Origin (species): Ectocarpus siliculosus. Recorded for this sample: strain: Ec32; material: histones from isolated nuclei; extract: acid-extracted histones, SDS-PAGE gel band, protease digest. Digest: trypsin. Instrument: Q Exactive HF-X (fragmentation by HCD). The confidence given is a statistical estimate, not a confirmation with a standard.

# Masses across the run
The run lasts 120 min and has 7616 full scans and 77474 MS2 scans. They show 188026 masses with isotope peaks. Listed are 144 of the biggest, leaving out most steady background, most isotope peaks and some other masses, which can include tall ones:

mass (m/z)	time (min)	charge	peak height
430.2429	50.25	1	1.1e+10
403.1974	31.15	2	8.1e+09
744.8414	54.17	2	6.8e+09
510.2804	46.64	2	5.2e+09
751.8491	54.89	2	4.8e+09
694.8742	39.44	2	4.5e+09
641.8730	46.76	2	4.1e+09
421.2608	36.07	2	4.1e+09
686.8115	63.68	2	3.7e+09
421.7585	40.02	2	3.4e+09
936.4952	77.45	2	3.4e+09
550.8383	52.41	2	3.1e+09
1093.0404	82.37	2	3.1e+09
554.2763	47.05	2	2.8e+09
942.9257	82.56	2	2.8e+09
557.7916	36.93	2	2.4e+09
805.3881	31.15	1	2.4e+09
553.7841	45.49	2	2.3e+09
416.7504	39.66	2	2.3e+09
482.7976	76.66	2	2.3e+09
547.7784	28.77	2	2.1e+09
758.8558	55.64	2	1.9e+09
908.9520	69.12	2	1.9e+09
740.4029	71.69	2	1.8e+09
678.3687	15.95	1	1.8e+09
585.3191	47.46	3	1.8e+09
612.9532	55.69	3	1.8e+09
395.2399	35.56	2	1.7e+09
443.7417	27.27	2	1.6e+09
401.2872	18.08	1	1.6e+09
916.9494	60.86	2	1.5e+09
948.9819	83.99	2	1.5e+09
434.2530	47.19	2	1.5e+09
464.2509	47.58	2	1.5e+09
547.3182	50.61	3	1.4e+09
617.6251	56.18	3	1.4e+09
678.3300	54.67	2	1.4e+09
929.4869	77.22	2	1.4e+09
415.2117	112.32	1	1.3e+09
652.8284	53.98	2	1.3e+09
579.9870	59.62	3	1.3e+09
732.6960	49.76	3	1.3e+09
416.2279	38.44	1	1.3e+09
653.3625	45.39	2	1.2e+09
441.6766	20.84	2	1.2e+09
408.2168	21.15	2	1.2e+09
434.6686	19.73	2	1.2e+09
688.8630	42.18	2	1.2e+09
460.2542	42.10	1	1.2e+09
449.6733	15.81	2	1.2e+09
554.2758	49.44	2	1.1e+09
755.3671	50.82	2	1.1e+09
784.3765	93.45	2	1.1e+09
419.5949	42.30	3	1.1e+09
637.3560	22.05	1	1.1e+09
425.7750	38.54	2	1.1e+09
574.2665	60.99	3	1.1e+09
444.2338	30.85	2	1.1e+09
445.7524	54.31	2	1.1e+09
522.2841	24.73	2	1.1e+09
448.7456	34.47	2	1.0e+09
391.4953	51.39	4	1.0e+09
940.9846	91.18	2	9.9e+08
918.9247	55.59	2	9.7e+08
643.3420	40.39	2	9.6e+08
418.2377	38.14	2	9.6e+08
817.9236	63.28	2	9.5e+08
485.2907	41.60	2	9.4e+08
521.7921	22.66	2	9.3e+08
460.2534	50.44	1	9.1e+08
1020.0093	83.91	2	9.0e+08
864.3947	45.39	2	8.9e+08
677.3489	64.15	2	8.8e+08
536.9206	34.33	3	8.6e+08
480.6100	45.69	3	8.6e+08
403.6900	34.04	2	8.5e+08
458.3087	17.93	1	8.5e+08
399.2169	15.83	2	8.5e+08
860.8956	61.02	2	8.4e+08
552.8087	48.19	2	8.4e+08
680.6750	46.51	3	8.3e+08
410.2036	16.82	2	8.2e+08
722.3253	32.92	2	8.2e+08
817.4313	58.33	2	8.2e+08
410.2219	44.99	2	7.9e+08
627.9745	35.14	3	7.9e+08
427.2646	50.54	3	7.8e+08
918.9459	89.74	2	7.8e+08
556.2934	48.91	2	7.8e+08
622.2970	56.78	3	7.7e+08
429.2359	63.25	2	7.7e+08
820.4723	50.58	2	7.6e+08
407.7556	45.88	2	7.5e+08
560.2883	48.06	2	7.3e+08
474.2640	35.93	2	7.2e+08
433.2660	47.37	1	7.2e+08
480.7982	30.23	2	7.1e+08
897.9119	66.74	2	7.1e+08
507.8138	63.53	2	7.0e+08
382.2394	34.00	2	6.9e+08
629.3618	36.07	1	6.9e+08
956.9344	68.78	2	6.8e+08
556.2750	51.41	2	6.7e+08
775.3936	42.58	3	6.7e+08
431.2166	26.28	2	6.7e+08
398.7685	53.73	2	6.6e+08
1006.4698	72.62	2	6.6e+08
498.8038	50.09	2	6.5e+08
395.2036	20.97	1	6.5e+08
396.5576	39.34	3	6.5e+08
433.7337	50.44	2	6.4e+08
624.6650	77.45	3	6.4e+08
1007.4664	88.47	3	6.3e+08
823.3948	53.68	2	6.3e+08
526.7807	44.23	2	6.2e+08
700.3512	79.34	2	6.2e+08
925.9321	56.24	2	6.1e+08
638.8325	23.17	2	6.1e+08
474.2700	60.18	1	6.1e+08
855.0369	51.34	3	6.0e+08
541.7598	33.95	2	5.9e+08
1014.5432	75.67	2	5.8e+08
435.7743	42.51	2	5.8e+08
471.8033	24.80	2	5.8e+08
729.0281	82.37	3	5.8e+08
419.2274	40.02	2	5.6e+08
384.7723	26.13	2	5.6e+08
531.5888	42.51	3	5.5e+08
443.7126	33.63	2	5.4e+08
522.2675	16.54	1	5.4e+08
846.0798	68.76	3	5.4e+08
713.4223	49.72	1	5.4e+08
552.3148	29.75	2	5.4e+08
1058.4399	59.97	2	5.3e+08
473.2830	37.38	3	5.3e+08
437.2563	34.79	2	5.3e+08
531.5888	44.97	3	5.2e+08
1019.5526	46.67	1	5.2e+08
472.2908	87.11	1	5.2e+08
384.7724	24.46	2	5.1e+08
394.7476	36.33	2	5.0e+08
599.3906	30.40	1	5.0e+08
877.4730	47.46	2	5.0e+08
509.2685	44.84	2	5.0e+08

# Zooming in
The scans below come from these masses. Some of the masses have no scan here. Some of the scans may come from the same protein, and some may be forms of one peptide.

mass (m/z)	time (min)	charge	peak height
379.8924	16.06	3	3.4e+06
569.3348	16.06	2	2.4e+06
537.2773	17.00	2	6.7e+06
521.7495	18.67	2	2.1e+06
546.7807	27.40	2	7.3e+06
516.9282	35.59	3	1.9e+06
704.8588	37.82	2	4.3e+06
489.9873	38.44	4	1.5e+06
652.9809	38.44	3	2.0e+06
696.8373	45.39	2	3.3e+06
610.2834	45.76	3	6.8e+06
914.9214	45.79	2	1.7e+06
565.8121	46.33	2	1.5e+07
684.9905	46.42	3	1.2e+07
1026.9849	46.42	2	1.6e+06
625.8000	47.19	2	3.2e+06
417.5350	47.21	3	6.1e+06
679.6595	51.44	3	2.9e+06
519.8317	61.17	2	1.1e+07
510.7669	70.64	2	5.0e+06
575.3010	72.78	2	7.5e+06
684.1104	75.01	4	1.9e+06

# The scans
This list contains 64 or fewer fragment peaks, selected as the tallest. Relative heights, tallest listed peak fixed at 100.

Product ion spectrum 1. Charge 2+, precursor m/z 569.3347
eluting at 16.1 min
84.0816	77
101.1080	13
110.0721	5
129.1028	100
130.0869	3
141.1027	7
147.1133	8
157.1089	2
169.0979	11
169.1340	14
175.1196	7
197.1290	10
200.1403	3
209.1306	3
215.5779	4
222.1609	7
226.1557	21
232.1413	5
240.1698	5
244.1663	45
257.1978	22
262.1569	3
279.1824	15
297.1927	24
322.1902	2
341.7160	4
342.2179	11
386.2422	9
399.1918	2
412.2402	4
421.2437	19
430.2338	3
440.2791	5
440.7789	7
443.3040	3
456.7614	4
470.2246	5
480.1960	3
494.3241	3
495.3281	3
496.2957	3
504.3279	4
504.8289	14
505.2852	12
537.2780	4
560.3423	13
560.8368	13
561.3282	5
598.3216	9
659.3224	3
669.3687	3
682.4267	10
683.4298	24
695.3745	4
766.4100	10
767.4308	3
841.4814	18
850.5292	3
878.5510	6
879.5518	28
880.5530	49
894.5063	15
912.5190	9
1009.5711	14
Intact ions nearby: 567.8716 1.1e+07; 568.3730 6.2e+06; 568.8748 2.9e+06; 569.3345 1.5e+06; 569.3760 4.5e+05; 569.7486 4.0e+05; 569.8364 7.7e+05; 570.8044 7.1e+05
Best candidate: KPAPATEAKPK [99%]
Protein: Uncharacterized protein (Esi_0228_0036, D7FS75)
Fragment matches: 147.1133: y1 +K | 244.1663: y2 +P | 443.3040: y4 +AK | 841.4814: y8 | 421.2437: y8(2+) | 912.5190: y9 +A | 456.7614: y9(2+) | 1009.5711: y10 +P | 505.2852: y10(2+) | 226.1557: b2 +KP | 297.1927: b3 +A | 695.3745: b7 | 766.4100: b8 +A | 894.5063: b9 +K | 129.1028: y1-18 | 130.0869: y1-17 | 412.2402: y8-18(2+) | 209.1306: b2-17 | 279.1824: b3-18 | 101.1080: a1 | 399.1918: PATE internal | 430.2338: TEAK internal | 470.2246: PATEA internal | 598.3216: PATEAK internal | 84.0816: immonium K-17

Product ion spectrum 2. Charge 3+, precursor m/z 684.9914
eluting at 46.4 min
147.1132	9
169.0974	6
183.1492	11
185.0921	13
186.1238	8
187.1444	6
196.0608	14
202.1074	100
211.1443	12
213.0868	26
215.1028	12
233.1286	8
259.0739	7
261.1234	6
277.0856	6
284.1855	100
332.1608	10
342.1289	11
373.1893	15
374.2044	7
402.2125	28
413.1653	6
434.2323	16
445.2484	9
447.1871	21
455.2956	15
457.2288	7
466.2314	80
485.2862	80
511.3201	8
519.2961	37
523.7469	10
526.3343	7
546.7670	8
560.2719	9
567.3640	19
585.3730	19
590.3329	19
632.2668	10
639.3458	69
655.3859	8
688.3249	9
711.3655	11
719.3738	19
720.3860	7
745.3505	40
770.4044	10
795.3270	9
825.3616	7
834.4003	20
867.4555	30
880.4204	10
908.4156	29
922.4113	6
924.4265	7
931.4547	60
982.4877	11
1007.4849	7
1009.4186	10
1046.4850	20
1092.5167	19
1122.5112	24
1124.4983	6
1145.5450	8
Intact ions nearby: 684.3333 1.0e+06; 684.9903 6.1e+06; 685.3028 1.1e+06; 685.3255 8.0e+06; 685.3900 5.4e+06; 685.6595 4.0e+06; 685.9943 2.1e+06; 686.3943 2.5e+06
Best candidate: LPYADQGYVDPDEAPM[+15.9949]KK [95%]
Protein: Uncharacterized protein (Esi_0228_0036, D7FS75)
Fragment matches: 147.1132: y1 +K | 519.2961: y4 +PM[+15.9949]K | 590.3329: y5 +A | 719.3738: y6 +E | 834.4003: y7 +D | 931.4547: y8 +P | 466.2314: y8(2+) | 1046.4850: y9 +D | 523.7469: y9(2+) | 1145.5450: y10 +V | 211.1443: b2 +LP | 374.2044: b3 +Y | 445.2484: b4 +A | 560.2719: b5 +D | 688.3249: b6 +Q | 745.3505: b7 +G | 908.4156: b8 +Y | 1007.4849: b9 +V | 1122.5112: b10 +D | 455.2956: y4-64 | 526.3343: y5-64 | 770.4044: y7-64 | 867.4555: y8-64 | 434.2323: y8-64(2+) | 457.2288: y8-18(2+) | 982.4877: y9-64 | 183.1492: a2 | 880.4204: a8 | 332.1608: PYA internal | 342.1289: PDE internal | 373.1893: PM[+15.9949]K internal | 413.1653: PDEA internal | 447.1871: PYAD internal | 632.2668: PYADQG internal

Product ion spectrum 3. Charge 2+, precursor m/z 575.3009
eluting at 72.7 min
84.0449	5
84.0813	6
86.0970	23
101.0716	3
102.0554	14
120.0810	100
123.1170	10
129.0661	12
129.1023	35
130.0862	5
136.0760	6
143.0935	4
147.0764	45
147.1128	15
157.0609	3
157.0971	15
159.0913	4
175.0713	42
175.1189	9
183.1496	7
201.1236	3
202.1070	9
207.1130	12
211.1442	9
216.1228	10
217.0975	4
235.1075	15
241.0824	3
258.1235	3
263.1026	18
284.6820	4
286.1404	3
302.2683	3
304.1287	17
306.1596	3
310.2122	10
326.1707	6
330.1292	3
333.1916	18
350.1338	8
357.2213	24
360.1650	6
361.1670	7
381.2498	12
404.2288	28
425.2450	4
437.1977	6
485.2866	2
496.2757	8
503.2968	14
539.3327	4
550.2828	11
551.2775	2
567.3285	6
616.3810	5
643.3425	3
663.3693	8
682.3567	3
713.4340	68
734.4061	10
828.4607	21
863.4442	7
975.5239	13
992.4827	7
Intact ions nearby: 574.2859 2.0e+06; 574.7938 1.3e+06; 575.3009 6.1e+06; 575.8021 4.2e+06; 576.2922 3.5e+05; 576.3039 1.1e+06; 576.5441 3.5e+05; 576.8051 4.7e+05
Best candidate: SSFDPLVAWK [99%]
Protein: Uncharacterized protein (Esi_0228_0036, D7FS75)
Fragment matches: 147.1128: y1 +K | 333.1916: y2 +W | 404.2288: y3 +A | 503.2968: y4 +V | 616.3810: y5 +L | 713.4340: y6 +P | 357.2213: y6(2+) | 828.4607: y7 +D | 975.5239: y8 +F | 175.0713: b2 +SS | 129.1023: y1-18 | 130.0862: y1-17 | 485.2866: y4-18 | 157.0609: b2-18 | 304.1287: b3-18 | 147.0764: a2 | 183.1496: PL-28 internal | 207.1130: SF-28 internal | 211.1442: PL internal | 217.0975: SF-18 internal | 235.1075: SF internal | 258.1235: AW internal | 263.1026: FD internal | 310.2122: PLV internal | 326.1707: DPL internal | 350.1338: SFD internal | 381.2498: PLVA internal | 567.3285: PLVAW internal | 84.0813: immonium K-17 | 86.0970: immonium L/I | 120.0810: immonium F | 159.0913: immonium W

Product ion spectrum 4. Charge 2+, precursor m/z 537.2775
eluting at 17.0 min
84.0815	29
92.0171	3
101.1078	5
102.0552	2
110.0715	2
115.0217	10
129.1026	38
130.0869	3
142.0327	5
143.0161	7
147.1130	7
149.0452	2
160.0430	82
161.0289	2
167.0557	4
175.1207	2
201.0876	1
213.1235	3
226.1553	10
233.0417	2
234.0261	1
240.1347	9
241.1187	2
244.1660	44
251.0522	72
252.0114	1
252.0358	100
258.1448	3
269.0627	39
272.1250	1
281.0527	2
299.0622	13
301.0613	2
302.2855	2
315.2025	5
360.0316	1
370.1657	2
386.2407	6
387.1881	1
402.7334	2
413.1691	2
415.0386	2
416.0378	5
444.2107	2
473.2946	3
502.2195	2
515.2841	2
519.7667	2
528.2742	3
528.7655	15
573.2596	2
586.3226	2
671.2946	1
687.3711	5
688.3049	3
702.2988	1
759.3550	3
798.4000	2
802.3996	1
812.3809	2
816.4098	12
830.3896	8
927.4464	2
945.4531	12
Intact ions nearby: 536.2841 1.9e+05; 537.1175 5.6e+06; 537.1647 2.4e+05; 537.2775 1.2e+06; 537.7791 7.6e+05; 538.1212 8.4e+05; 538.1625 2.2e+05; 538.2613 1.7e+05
Best candidate: KEETAEAAPK [99%]
Protein: Uncharacterized protein (Esi_0228_0036, D7FS75)
Fragment matches: 147.1130: y1 +K | 244.1660: y2 +P | 315.2025: y3 +A | 386.2407: y4 +A | 515.2841: y5 +E | 586.3226: y6 +A | 687.3711: y7 +T | 816.4098: y8 +E | 945.4531: y9 +E | 258.1448: b2 +KE | 387.1881: b3 +E | 759.3550: b7 | 830.3896: b8 +A | 927.4464: b9 +P | 129.1026: y1-18 | 130.0869: y1-17 | 226.1553: y2-18 | 798.4000: y8-18 | 240.1347: b2-18 | 241.1187: b2-17 | 370.1657: b3-17 | 671.2946: b6-17 | 812.3809: b8-18 | 101.1078: a1 | 802.3996: a8 | 528.2742: parent-18(2+) | 528.7655: parent-17(2+) | 272.1250: AEA internal | 84.0815: immonium K-17 | 102.0552: immonium E

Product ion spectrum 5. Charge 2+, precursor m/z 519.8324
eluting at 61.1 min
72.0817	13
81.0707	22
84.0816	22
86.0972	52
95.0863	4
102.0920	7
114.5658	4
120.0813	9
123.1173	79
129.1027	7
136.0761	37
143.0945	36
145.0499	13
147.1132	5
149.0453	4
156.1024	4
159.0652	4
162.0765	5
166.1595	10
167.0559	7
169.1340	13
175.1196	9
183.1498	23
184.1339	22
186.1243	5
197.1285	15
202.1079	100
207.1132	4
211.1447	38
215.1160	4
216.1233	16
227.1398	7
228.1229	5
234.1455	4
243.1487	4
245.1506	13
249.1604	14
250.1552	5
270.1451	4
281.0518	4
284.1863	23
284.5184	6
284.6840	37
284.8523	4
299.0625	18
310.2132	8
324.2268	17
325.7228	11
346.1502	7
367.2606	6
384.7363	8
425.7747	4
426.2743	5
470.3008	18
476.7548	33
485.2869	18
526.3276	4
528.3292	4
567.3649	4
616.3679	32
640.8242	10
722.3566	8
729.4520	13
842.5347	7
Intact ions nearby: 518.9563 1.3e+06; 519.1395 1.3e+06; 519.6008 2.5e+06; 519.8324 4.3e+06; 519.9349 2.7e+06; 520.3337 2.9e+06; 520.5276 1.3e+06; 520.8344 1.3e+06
Best candidate: VPLLPATLSK [99%]
Protein: DUF3172 domain-containing protein (Esi_0003_0312, D7FW84)
Fragment matches: 147.1132: y1 +K | 234.1455: y2 +S | 616.3679: y6 | 729.4520: y7 +L | 842.5347: y8 +L | 470.3008: y9(2+) +P | 197.1285: b2 +VP | 310.2132: b3 +L | 129.1027: y1-18 | 169.1340: a2 | 72.0817: immonium V | 84.0816: immonium K-17 | 86.0972: immonium L/I

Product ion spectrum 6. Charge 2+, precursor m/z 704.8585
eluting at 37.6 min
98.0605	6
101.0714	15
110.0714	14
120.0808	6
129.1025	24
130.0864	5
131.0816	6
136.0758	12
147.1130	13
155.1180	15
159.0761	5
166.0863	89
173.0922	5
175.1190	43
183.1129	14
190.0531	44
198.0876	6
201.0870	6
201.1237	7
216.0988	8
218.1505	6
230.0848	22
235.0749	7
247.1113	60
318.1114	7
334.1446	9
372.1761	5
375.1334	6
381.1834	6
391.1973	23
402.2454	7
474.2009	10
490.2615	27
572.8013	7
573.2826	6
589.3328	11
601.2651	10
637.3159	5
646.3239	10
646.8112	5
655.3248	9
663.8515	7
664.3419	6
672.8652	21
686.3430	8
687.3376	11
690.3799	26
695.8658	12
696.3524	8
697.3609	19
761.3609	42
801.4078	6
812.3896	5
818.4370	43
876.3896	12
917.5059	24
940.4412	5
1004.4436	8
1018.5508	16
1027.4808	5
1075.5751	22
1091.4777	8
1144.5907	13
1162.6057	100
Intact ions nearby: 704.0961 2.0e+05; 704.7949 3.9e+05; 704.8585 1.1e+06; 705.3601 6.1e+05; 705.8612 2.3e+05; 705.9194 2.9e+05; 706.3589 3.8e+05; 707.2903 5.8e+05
Best candidate: VM[+15.9949]SGTVQTVVTDR [99%]
Protein: DUF3172 domain-containing protein (Esi_0003_0312, D7FW84)
Fragment matches: 175.1190: y1 +R | 391.1973: y3 +TD | 490.2615: y4 +V | 589.3328: y5 +V | 690.3799: y6 +T | 818.4370: y7 +Q | 917.5059: y8 +V | 1018.5508: y9 +T | 1075.5751: y10 +G | 1162.6057: y11 +S | 655.3248: y12(2+) +M[+15.9949] | 247.1113: b2 +VM[+15.9949] | 334.1446: b3 +S | 801.4078: y7-17 | 1144.5907: y11-18 | 572.8013: y11-18(2+) | 646.3239: y12-18(2+) | 646.8112: y12-17(2+) | 183.1129: b2-64 | 474.2009: b5-18 | 696.3524: parent-17(2+) | 131.0816: GT-28 internal | 159.0761: GT internal | 201.1237: TV internal | 235.0749: M[+15.9949]S internal | 101.0714: immonium Q

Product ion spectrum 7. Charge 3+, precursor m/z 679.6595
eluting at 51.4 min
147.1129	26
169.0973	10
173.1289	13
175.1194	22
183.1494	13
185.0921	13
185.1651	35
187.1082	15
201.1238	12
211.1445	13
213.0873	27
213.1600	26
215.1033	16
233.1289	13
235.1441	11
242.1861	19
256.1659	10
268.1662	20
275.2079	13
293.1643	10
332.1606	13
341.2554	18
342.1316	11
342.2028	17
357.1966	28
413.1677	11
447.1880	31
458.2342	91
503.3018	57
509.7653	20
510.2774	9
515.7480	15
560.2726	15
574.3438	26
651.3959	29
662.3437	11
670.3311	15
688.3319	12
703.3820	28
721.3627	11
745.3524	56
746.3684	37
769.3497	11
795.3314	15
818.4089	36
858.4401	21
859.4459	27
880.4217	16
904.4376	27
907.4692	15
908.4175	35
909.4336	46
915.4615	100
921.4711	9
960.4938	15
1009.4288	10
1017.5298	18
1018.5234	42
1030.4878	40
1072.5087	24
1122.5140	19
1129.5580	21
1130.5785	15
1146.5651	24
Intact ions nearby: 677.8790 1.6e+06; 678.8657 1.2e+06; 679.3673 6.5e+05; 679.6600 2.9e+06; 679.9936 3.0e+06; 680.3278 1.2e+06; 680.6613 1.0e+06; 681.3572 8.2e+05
Against scan 2, the neutral mass is about 16.00 Da lighter. The peaks in common include that scan's b2, b5, b6, b7, b8, b10 and y1. Moved by the same mass: scan 2's y4 to 503.3018, y5 to 574.3438, y6 to 703.3820, y7 to 818.4089, y8 to 915.4615.
Best candidate: LPYADQGYVDPDEAPMKK [98%]
Protein: Uncharacterized protein (Esi_0228_0036, D7FS75)
Fragment matches: 147.1129: y1 +K | 275.2079: y2 +K | 503.3018: y4 +PM | 574.3438: y5 +A | 703.3820: y6 +E | 818.4089: y7 +D | 915.4615: y8 +P | 458.2342: y8(2+) | 1030.4878: y9 +D | 515.7480: y9(2+) | 1129.5580: y10 +V | 211.1445: b2 +LP | 560.2726: b5 +YAD | 688.3319: b6 +Q | 745.3524: b7 +G | 908.4175: b8 +Y | 1122.5140: b10 +VD | 183.1494: a2 | 880.4217: a8 | 169.0973: AP internal | 185.0921: DP-28 internal | 187.1082: VD-28 internal | 213.0873: DP internal | 215.1033: VD internal | 332.1606: PYA internal | 342.1316: PDE internal | 357.1966: PMK internal | 413.1677: PDEA internal | 447.1880: PYAD internal

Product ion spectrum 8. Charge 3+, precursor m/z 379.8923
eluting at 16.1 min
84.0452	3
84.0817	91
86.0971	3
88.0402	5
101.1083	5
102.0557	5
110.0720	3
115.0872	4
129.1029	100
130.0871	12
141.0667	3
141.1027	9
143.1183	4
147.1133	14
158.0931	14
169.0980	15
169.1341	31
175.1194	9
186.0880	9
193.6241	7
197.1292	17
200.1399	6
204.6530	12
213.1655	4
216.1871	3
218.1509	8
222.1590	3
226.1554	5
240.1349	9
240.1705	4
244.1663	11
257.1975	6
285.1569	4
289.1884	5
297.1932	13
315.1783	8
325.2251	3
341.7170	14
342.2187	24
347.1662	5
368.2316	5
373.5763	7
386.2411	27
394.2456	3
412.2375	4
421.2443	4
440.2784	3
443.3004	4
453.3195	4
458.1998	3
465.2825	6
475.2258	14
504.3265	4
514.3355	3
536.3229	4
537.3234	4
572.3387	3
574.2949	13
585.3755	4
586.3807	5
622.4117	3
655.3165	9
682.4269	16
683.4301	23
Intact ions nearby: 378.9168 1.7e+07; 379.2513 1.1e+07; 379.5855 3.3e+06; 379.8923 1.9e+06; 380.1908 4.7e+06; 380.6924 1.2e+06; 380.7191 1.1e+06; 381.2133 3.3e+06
Same neutral mass as scan 1, in a different charge state and at about the same time. Shared peaks include scan 1's b2, b3, y1, y2, y4 and y8(2+).
Best candidate: KPAPATEAKPK [90%]
Protein: Uncharacterized protein (Esi_0228_0036, D7FS75)
Fragment matches: 147.1133: y1 +K | 244.1663: y2 +P | 443.3004: y4 +AK | 572.3387: y5 +E | 421.2443: y8(2+) +PAT | 226.1554: b2 +KP | 297.1932: b3 +A | 394.2456: b4 +P | 465.2825: b5 +A | 129.1029: y1-18 | 130.0871: y1-17 | 412.2375: y8-18(2+) | 101.1083: a1 | 84.0452: immonium E-18 | 84.0817: immonium K-17 | 102.0557: immonium E
Probable second peptide in the scan: KKPVPAKPAAK, charge 3, m/z 378.92; its peaks: 218.1509: y2 | 257.1975: b2 | 289.1884: y3 | 386.2411: y4 | 453.3195: b4 | 514.3355: y5 | 585.3755: y6 | 682.4269: y7

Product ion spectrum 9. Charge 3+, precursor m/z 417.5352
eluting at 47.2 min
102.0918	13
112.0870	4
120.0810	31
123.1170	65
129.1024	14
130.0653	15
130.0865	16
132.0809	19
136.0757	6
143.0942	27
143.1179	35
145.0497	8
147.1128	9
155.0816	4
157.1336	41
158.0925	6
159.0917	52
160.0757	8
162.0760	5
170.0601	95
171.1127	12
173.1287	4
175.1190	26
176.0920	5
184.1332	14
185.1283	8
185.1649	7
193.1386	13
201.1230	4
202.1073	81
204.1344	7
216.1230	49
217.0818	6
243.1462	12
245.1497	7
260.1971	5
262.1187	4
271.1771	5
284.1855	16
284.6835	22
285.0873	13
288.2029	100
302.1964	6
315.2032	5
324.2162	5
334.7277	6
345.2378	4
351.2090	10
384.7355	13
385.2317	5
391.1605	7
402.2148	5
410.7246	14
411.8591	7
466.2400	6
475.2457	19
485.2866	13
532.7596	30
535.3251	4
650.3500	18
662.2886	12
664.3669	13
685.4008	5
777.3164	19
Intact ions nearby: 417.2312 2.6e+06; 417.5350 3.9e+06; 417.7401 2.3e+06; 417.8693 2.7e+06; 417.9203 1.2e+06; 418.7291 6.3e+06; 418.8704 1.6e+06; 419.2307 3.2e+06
Best candidate: WDEGGRFDLR [99%]
Protein: Uncharacterized protein (Esi_0228_0036, D7FS75)
Fragment matches: 175.1190: y1 +R | 288.2029: y2 +L | 410.7246: y7(2+) | 475.2457: y8(2+) +E | 532.7596: y9(2+) +D | 158.0925: y1-17 | 271.1771: y2-17 | 402.2148: y7-17(2+) | 466.2400: y8-18(2+) | 411.8591: parent-17(3+) | 112.0870: immonium R-17 | 120.0810: immonium F | 159.0917: immonium W

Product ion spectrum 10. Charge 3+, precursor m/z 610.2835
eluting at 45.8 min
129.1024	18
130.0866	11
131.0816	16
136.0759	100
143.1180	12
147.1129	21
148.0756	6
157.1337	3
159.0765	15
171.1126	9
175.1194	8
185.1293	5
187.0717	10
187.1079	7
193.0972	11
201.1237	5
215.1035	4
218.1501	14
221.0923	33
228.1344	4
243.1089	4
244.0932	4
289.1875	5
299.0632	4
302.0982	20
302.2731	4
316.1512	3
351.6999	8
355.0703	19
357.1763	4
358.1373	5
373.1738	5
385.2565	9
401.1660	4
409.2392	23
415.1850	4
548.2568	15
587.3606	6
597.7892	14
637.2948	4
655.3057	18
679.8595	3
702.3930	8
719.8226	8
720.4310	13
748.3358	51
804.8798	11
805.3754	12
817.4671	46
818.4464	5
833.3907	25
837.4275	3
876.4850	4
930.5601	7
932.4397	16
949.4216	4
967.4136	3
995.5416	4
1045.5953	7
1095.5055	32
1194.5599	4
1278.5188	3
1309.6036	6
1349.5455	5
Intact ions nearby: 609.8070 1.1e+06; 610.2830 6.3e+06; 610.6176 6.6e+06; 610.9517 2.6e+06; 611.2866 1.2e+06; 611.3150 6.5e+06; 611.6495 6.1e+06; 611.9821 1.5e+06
Best candidate: YGLGEDVYDDDRAAAAK [99%]
Protein: DUF3172 domain-containing protein (Esi_0003_0312, D7FW84)
Fragment matches: 147.1129: y1 +K | 218.1501: y2 +A | 289.1875: y3 +A | 587.3606: y6 +RAA | 702.3930: y7 +D | 351.6999: y7(2+) | 932.4397: y9 +DD | 1095.5055: y10 +Y | 548.2568: y10(2+) | 597.7892: y11(2+) +V | 1309.6036: y12 +D | 655.3057: y12(2+) | 719.8226: y13(2+) +E | 748.3358: y14(2+) +G | 804.8798: y15(2+) +L | 833.3907: y16(2+) +G | 221.0923: b2 +YG | 129.1024: y1-18 | 130.0866: y1-17 | 201.1237: y2-17 | 193.0972: a2 | 143.1180: GL-28 internal | 159.0765: GE-28 internal | 171.1126: GL internal | 187.0717: GE internal | 187.1079: DV-28 internal | 215.1035: DV internal | 228.1344: GLG internal | 302.0982: GED internal | 357.1763: GLGE internal | 401.1660: GEDV internal | 415.1850: LGED internal | 136.0759: immonium Y | 805.3754: y15(2+) M+1

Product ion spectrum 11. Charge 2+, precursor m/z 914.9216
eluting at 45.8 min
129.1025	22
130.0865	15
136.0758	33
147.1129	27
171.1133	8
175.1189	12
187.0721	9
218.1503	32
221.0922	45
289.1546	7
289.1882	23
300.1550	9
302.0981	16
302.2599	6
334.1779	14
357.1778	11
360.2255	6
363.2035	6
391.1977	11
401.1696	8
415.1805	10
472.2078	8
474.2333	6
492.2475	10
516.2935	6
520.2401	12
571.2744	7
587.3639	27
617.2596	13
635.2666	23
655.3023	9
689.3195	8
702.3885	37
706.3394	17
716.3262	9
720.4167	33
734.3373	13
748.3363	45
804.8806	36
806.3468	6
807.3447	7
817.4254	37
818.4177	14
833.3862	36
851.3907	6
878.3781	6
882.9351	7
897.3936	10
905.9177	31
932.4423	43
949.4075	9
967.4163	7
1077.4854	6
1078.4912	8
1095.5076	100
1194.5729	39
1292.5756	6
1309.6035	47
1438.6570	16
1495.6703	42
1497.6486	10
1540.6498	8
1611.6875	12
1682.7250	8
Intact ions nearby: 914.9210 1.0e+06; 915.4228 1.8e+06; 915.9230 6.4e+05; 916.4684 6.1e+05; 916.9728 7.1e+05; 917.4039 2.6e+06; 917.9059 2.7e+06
Same neutral mass as scan 10, at another charge and at about the same time. Shared peaks include scan 10's y7, y9, y10, y12, y12(2+), y14(2+), y15(2+) and y16(2+).
Best candidate: YGLGEDVYDDDRAAAAK [99%]
Protein: DUF3172 domain-containing protein (Esi_0003_0312, D7FW84)
Fragment matches: 147.1129: y1 +K | 218.1503: y2 +A | 289.1882: y3 +A | 360.2255: y4 +A | 587.3639: y6 +RA | 702.3885: y7 +D | 817.4254: y8 +D | 932.4423: y9 +D | 1095.5076: y10 +Y | 1194.5729: y11 +V | 1309.6035: y12 +D | 655.3023: y12(2+) | 1438.6570: y13 +E | 1495.6703: y14 +G | 748.3363: y14(2+) | 804.8806: y15(2+) +L | 833.3862: y16(2+) +G | 221.0922: b2 +YG | 334.1779: b3 +L | 391.1977: b4 +G | 520.2401: b5 +E | 635.2666: b6 +D | 734.3373: b7 +V | 897.3936: b8 +Y | 1540.6498: b14 | 1611.6875: b15 +A | 806.3468: b15(2+) | 1682.7250: b16 +A | 129.1025: y1-18 | 130.0865: y1-17 | 1077.4854: y10-18 | 1078.4912: y10-17 | 1292.5756: y12-17 | 617.2596: b6-18 | 716.3262: b7-18 | 363.2035: a4 | 492.2475: a5 | 706.3394: a7 | 905.9177: parent-18(2+) | 171.1133: GL internal | 187.0721: GE internal | 300.1550: LGE internal | 302.0981: GED internal | 357.1778: GLGE internal | 401.1696: GEDV internal | 415.1805: LGED internal | 136.0758: immonium Y

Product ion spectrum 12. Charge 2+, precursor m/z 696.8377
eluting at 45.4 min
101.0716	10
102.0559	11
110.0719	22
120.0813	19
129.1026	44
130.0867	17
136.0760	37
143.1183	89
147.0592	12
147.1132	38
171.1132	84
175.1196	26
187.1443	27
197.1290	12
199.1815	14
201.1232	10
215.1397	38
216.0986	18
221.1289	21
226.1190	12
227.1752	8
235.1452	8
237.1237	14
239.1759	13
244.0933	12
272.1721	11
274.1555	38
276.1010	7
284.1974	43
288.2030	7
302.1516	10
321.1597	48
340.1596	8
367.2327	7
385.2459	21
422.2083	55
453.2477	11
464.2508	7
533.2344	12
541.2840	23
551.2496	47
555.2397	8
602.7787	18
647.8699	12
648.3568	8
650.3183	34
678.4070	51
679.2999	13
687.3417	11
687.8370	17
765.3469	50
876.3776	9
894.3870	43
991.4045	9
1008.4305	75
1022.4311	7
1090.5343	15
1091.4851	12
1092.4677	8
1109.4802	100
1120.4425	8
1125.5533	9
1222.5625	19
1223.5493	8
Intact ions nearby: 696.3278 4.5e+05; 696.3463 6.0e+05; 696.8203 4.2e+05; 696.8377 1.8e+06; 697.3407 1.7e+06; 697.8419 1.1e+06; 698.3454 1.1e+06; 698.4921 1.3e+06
Best candidate: GLLTNEDVETC[+71.0371]K [90%]
Protein: DUF3172 domain-containing protein (Esi_0003_0312, D7FW84)
Fragment matches: 147.1132: y1 +K | 321.1597: y2 +C[+71.0371] | 422.2083: y3 +T | 551.2496: y4 +E | 650.3183: y5 +V | 765.3469: y6 +D | 894.3870: y7 +E | 1008.4305: y8 +N | 1109.4802: y9 +T | 555.2397: y9(2+) | 1222.5625: y10 +L | 171.1132: b2 +GL | 284.1974: b3 +L | 385.2459: b4 +T | 129.1026: y1-18 | 130.0867: y1-17 | 533.2344: y4-18 | 876.3776: y7-18 | 991.4045: y8-17 | 602.7787: y10-18(2+) | 367.2327: b4-18 | 143.1183: a2 | 687.8370: parent-18(2+) | 187.1443: LT-28 internal | 197.1290: LT-18 internal | 199.1815: LL-28 internal | 215.1397: LT internal | 216.0986: TN internal | 227.1752: LL internal | 244.0933: NE internal | 276.1010: TC[+71.0371] internal | 102.0559: immonium E

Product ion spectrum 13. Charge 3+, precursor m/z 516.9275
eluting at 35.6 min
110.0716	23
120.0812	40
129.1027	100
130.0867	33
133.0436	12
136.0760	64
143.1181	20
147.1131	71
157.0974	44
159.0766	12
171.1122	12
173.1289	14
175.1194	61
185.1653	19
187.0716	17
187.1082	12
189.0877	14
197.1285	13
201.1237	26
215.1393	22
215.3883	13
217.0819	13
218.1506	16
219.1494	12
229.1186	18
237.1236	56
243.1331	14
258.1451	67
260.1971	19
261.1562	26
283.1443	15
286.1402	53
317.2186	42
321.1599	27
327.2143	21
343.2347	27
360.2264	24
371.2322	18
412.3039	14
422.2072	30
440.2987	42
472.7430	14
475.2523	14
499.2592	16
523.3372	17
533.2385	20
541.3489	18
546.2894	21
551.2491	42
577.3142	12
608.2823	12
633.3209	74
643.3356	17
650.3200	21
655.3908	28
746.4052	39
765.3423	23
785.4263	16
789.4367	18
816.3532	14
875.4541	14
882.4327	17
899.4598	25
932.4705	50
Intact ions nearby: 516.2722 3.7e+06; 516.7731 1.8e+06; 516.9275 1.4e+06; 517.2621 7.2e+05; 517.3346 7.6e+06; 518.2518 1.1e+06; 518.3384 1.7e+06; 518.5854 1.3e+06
Compared with scan 12, the neutral mass is about 156.10 Da heavier. The peaks in common include scan 12's y1, y2, y3, y4, y5 and y6. Moved by the same mass: scan 12's b2 to 327.2143 (b3 here), b3 to 440.2987 (b4 here), b4 to 541.3489 (b5 here).
Best candidate: RGLLTNEDVETC[+71.0371]K [75%]
Protein: DUF3172 domain-containing protein (Esi_0003_0312, D7FW84), if the peptide is right
Fragment matches: 147.1131: y1 +K | 321.1599: y2 +C[+71.0371] | 422.2072: y3 +T | 551.2491: y4 +E | 650.3200: y5 +V | 765.3423: y6 +D | 327.2143: b3 +RGL | 440.2987: b4 +L | 541.3489: b5 +T | 655.3908: b6 +N | 899.4598: b8 +ED | 129.1027: y1-18 | 130.0867: y1-17 | 533.2385: y4-18 | 523.3372: b5-18 | 882.4327: b8-17 | 412.3039: a4

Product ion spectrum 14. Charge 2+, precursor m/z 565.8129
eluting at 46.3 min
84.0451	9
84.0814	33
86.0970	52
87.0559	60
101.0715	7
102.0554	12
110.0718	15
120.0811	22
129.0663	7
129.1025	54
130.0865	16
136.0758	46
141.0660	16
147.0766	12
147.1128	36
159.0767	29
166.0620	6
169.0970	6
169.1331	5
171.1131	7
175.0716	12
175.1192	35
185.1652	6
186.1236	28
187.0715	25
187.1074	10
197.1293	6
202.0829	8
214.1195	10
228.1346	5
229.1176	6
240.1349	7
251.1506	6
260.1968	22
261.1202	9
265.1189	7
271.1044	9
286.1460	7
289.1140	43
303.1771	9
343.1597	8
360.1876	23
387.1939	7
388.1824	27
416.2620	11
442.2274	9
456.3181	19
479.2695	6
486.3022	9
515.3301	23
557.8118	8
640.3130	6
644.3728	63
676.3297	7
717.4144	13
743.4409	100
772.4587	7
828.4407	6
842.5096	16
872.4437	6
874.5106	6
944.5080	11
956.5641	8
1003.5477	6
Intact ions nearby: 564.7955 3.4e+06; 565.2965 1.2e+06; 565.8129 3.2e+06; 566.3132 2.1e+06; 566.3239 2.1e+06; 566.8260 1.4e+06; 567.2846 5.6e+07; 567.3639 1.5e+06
Best candidate: SSNVVEVLQR [99%]
Protein: DUF3172 domain-containing protein (Esi_0003_0312, D7FW84)
Fragment matches: 175.1192: y1 +R | 303.1771: y2 +Q | 416.2620: y3 +L | 515.3301: y4 +V | 644.3728: y5 +E | 743.4409: y6 +V | 842.5096: y7 +V | 175.0716: b2 +SS | 289.1140: b3 +N | 388.1824: b4 +V | 828.4407: b8 | 271.1044: b3-18 | 147.0766: a2 | 261.1202: a3 | 360.1876: a4 | 442.2274: NVVE internal | 84.0451: immonium E-18 | 86.0970: immonium L/I | 87.0559: immonium N | 101.0715: immonium Q | 102.0554: immonium E

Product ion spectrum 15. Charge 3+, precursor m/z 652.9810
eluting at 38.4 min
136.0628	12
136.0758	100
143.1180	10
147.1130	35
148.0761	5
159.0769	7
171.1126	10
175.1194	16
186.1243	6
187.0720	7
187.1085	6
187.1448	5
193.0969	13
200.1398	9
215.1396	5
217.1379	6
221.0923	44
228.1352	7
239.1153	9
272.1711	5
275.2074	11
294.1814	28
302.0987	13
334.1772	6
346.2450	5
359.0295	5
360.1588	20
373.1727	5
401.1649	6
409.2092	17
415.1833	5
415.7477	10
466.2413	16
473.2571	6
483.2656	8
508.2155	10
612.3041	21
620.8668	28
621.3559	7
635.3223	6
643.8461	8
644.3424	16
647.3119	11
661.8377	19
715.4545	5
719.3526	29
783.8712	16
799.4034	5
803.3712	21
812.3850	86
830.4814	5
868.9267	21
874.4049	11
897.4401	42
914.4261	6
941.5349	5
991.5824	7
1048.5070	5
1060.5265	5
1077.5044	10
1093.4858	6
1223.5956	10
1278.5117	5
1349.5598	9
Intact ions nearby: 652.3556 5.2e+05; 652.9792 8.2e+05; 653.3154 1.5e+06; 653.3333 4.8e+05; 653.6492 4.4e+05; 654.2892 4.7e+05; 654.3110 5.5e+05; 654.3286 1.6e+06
Relative to scan 10, this peptide measures about 128.09 Da heavier. The peaks in common include that scan's b2 and y1. Moved by the same mass, divided by the ion's charge: that scan's y2 to 346.2450 (y3 here), y6 to 715.4545 (y7 here), y7 to 830.4814 (y8 here), y7(2+) to 415.7477 (y8(2+) here), y9 to 1060.5265 (y10 here).
Best candidate: YGLGEDVYDDDRAAAAKK [99%]
Protein: DUF3172 domain-containing protein (Esi_0003_0312, D7FW84)
Fragment matches: 147.1130: y1 +K | 275.2074: y2 +K | 346.2450: y3 +A | 715.4545: y7 | 830.4814: y8 +D | 415.7477: y8(2+) | 473.2571: y9(2+) +D | 1060.5265: y10 +D | 1223.5956: y11 +Y | 612.3041: y11(2+) | 661.8377: y12(2+) +V | 719.3526: y13(2+) +D | 783.8712: y14(2+) +E | 812.3850: y15(2+) +G | 868.9267: y16(2+) +L | 897.4401: y17(2+) +G | 221.0923: b2 +YG | 334.1772: b3 +L | 803.3712: y15-18(2+) | 193.0969: a2 | 647.3119: parent-17(3+) | 143.1180: GL-28 internal | 159.0769: GE-28 internal | 171.1126: GL internal | 187.0720: GE internal | 200.1398: AK internal | 228.1352: GLG internal | 302.0987: GED internal | 401.1649: GEDV internal | 415.1833: LGED internal | 136.0758: immonium Y

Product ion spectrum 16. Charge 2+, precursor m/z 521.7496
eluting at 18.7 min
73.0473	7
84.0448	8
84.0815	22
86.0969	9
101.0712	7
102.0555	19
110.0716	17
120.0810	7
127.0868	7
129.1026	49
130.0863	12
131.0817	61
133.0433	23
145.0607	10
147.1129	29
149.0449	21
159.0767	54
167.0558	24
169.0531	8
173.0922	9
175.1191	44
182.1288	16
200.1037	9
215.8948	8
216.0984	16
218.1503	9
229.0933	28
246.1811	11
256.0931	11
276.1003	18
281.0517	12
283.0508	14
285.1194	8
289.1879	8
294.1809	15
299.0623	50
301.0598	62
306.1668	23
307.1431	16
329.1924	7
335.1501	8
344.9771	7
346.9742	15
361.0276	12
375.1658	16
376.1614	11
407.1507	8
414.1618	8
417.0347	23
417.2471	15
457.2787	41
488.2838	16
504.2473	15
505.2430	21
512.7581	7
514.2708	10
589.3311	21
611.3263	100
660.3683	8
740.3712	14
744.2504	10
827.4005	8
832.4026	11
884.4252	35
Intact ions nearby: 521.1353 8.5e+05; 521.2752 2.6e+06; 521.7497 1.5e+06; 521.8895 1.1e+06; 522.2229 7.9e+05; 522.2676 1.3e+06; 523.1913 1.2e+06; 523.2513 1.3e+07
Best candidate: SAGSEPANGPR [99%]
Protein: DUF3172 domain-containing protein (Esi_0003_0312, D7FW84)
Fragment matches: 175.1191: y1 +R | 329.1924: y3 +GP | 514.2708: y5 +AN | 611.3263: y6 +P | 306.1668: y6(2+) | 740.3712: y7 +E | 827.4005: y8 +S | 884.4252: y9 +G | 159.0767: b2 +SA | 216.0984: b3 +G | 285.1194: b4-18 | 414.1618: b5-18 | 131.0817: a2 | 84.0448: immonium E-18 | 102.0555: immonium E

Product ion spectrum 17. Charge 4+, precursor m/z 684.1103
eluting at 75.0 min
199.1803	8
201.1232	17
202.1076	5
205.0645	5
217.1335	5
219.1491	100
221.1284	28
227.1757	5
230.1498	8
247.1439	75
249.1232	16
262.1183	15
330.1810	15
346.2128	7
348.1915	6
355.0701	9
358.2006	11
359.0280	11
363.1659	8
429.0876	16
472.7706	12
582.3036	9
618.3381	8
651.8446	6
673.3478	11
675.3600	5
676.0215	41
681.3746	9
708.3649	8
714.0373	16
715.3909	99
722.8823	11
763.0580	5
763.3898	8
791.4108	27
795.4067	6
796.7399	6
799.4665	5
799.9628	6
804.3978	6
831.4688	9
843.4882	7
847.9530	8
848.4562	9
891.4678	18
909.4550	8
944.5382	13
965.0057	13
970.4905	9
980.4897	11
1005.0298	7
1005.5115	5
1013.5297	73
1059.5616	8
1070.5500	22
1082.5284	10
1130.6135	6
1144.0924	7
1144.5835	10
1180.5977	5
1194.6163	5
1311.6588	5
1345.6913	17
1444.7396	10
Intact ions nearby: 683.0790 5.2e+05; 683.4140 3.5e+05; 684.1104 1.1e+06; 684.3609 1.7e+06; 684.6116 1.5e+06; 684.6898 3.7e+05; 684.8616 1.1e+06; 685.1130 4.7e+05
Best candidate: VFVTFNPFSLHVSQADTKPGC[+57.0215]VLR[+14.0157] [85%]
Protein: DUF3172 domain-containing protein (Esi_0003_0312, D7FW84)
Fragment matches: 618.3381: y5 | 715.3909: y6 +P | 358.2006: y6(2+) | 843.4882: y7 +K | 944.5382: y8 +T | 472.7706: y8(2+) | 1059.5616: y9 +D | 1345.6913: y12 +SQA | 673.3478: y12(2+) | 722.8823: y13(2+) +V | 791.4108: y14(2+) +H | 847.9530: y15(2+) +L | 891.4678: y16(2+) +S | 965.0057: y17(2+) +F | 1013.5297: y18(2+) +P | 676.0215: y18(3+) | 1070.5500: y19(2+) +N | 714.0373: y19(3+) | 1144.0924: y20(2+) +F | 763.0580: y20(3+) | 1194.6163: y21(2+) +T | 796.7399: y21(3+) | 247.1439: b2 +VF | 346.2128: b3 +V | 708.3649: b6 +TFN | 219.1491: a2 | 201.1232: VT internal | 221.1284: TF-28 internal | 230.1498: TK internal | 249.1232: TF internal | 262.1183: FN internal | 330.1810: FVT-18 internal | 348.1915: FVT internal | 363.1659: TFN internal | 582.3036: PFSLH internal | 681.3746: PFSLHV internal | 763.3898: y20(3+) M+1 | 848.4562: y15(2+) M+1

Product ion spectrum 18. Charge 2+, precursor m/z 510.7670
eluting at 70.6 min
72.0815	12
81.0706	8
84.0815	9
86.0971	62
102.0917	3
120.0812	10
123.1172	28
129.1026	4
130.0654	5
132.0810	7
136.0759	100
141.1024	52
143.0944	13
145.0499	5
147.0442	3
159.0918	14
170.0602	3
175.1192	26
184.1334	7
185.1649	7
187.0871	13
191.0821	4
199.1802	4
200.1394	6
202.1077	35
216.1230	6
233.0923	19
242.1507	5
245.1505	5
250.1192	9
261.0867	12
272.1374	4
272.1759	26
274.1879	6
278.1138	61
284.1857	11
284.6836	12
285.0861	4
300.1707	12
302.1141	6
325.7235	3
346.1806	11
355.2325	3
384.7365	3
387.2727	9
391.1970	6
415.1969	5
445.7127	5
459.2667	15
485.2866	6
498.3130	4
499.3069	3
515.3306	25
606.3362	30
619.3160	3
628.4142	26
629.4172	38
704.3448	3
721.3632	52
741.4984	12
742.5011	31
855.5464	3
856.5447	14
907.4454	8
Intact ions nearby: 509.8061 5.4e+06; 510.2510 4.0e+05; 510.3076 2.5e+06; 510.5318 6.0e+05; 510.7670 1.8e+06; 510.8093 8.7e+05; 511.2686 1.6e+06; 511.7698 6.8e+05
Best candidate: LWDFGLNR [99%]
Protein: Uncharacterized protein (Esi_0228_0036, D7FS75)
Fragment matches: 175.1192: y1 +R | 459.2667: y4 +GLN | 606.3362: y5 +F | 721.3632: y6 +D | 907.4454: y7 +W | 300.1707: b2 +LW | 415.1969: b3 +D | 272.1374: y2-17 | 445.7127: y7-17(2+) | 272.1759: a2 | 86.0971: immonium L/I | 120.0812: immonium F | 159.0918: immonium W
Probable second peptide in the scan: YNILQLVR, charge 2, m/z 509.81; its peaks: 274.1879: y2 | 278.1138: b2 | 387.2727: y3 | 391.1970: b3 | 515.3306: y4 | 628.4142: y5 | 741.4984: y6 | 855.5464: y7

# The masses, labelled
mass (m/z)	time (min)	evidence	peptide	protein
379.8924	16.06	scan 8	KPAPATEAKPK	Uncharacterized protein (D7FS75)
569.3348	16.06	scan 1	KPAPATEAKPK	Uncharacterized protein (D7FS75)
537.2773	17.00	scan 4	KEETAEAAPK	Uncharacterized protein (D7FS75)
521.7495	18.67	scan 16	SAGSEPANGPR	DUF3172 domain-containing protein (D7FW84)
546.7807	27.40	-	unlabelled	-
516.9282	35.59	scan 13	RGLLTNEDVETC[+71.0371]K (uncertain)	DUF3172 domain-containing protein (D7FW84), if the peptide is right
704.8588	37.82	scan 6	VM[+15.9949]SGTVQTVVTDR	DUF3172 domain-containing protein (D7FW84)
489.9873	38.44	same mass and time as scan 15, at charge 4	YGLGEDVYDDDRAAAAKK	DUF3172 domain-containing protein (D7FW84)
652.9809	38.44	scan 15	YGLGEDVYDDDRAAAAKK	DUF3172 domain-containing protein (D7FW84)
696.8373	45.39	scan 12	GLLTNEDVETC[+71.0371]K	DUF3172 domain-containing protein (D7FW84)
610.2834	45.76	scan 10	YGLGEDVYDDDRAAAAK	DUF3172 domain-containing protein (D7FW84)
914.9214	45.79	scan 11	YGLGEDVYDDDRAAAAK	DUF3172 domain-containing protein (D7FW84)
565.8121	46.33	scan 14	SSNVVEVLQR	DUF3172 domain-containing protein (D7FW84)
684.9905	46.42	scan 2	LPYADQGYVDPDEAPM[+15.9949]KK	Uncharacterized protein (D7FS75)
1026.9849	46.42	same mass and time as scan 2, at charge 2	LPYADQGYVDPDEAPM[+15.9949]KK	Uncharacterized protein (D7FS75)
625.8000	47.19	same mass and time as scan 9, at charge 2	WDEGGRFDLR	Uncharacterized protein (D7FS75)
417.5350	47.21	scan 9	WDEGGRFDLR	Uncharacterized protein (D7FS75)
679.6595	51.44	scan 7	LPYADQGYVDPDEAPMKK	Uncharacterized protein (D7FS75)
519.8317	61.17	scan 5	VPLLPATLSK	DUF3172 domain-containing protein (D7FW84)
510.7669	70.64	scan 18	LWDFGLNR	Uncharacterized protein (D7FS75)
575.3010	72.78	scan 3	SSFDPLVAWK	Uncharacterized protein (D7FS75)
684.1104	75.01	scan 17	VFVTFNPFSLHVSQADTKPGC[+57.0215]VLR[+14.0157]	DUF3172 domain-containing protein (D7FW84)

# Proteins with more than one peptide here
- Scans 1, 2, 3, 4, 7, 8, 9 and 18: 6 peptides of Uncharacterized protein (Esi_0228_0036, D7FS75). These scans cover residues 46-53, 110-119, 160-187, 197-206 and 217-227 of its 232 residues.
- Scans 5, 6, 10, 11, 12, 14, 15, 16 and 17: 8 peptides of DUF3172 domain-containing protein (Esi_0003_0312, D7FW84). These scans cover residues 115-124, 182-215, 218-229 and 266-307 of its 310 residues. Scan 13 may belong here too.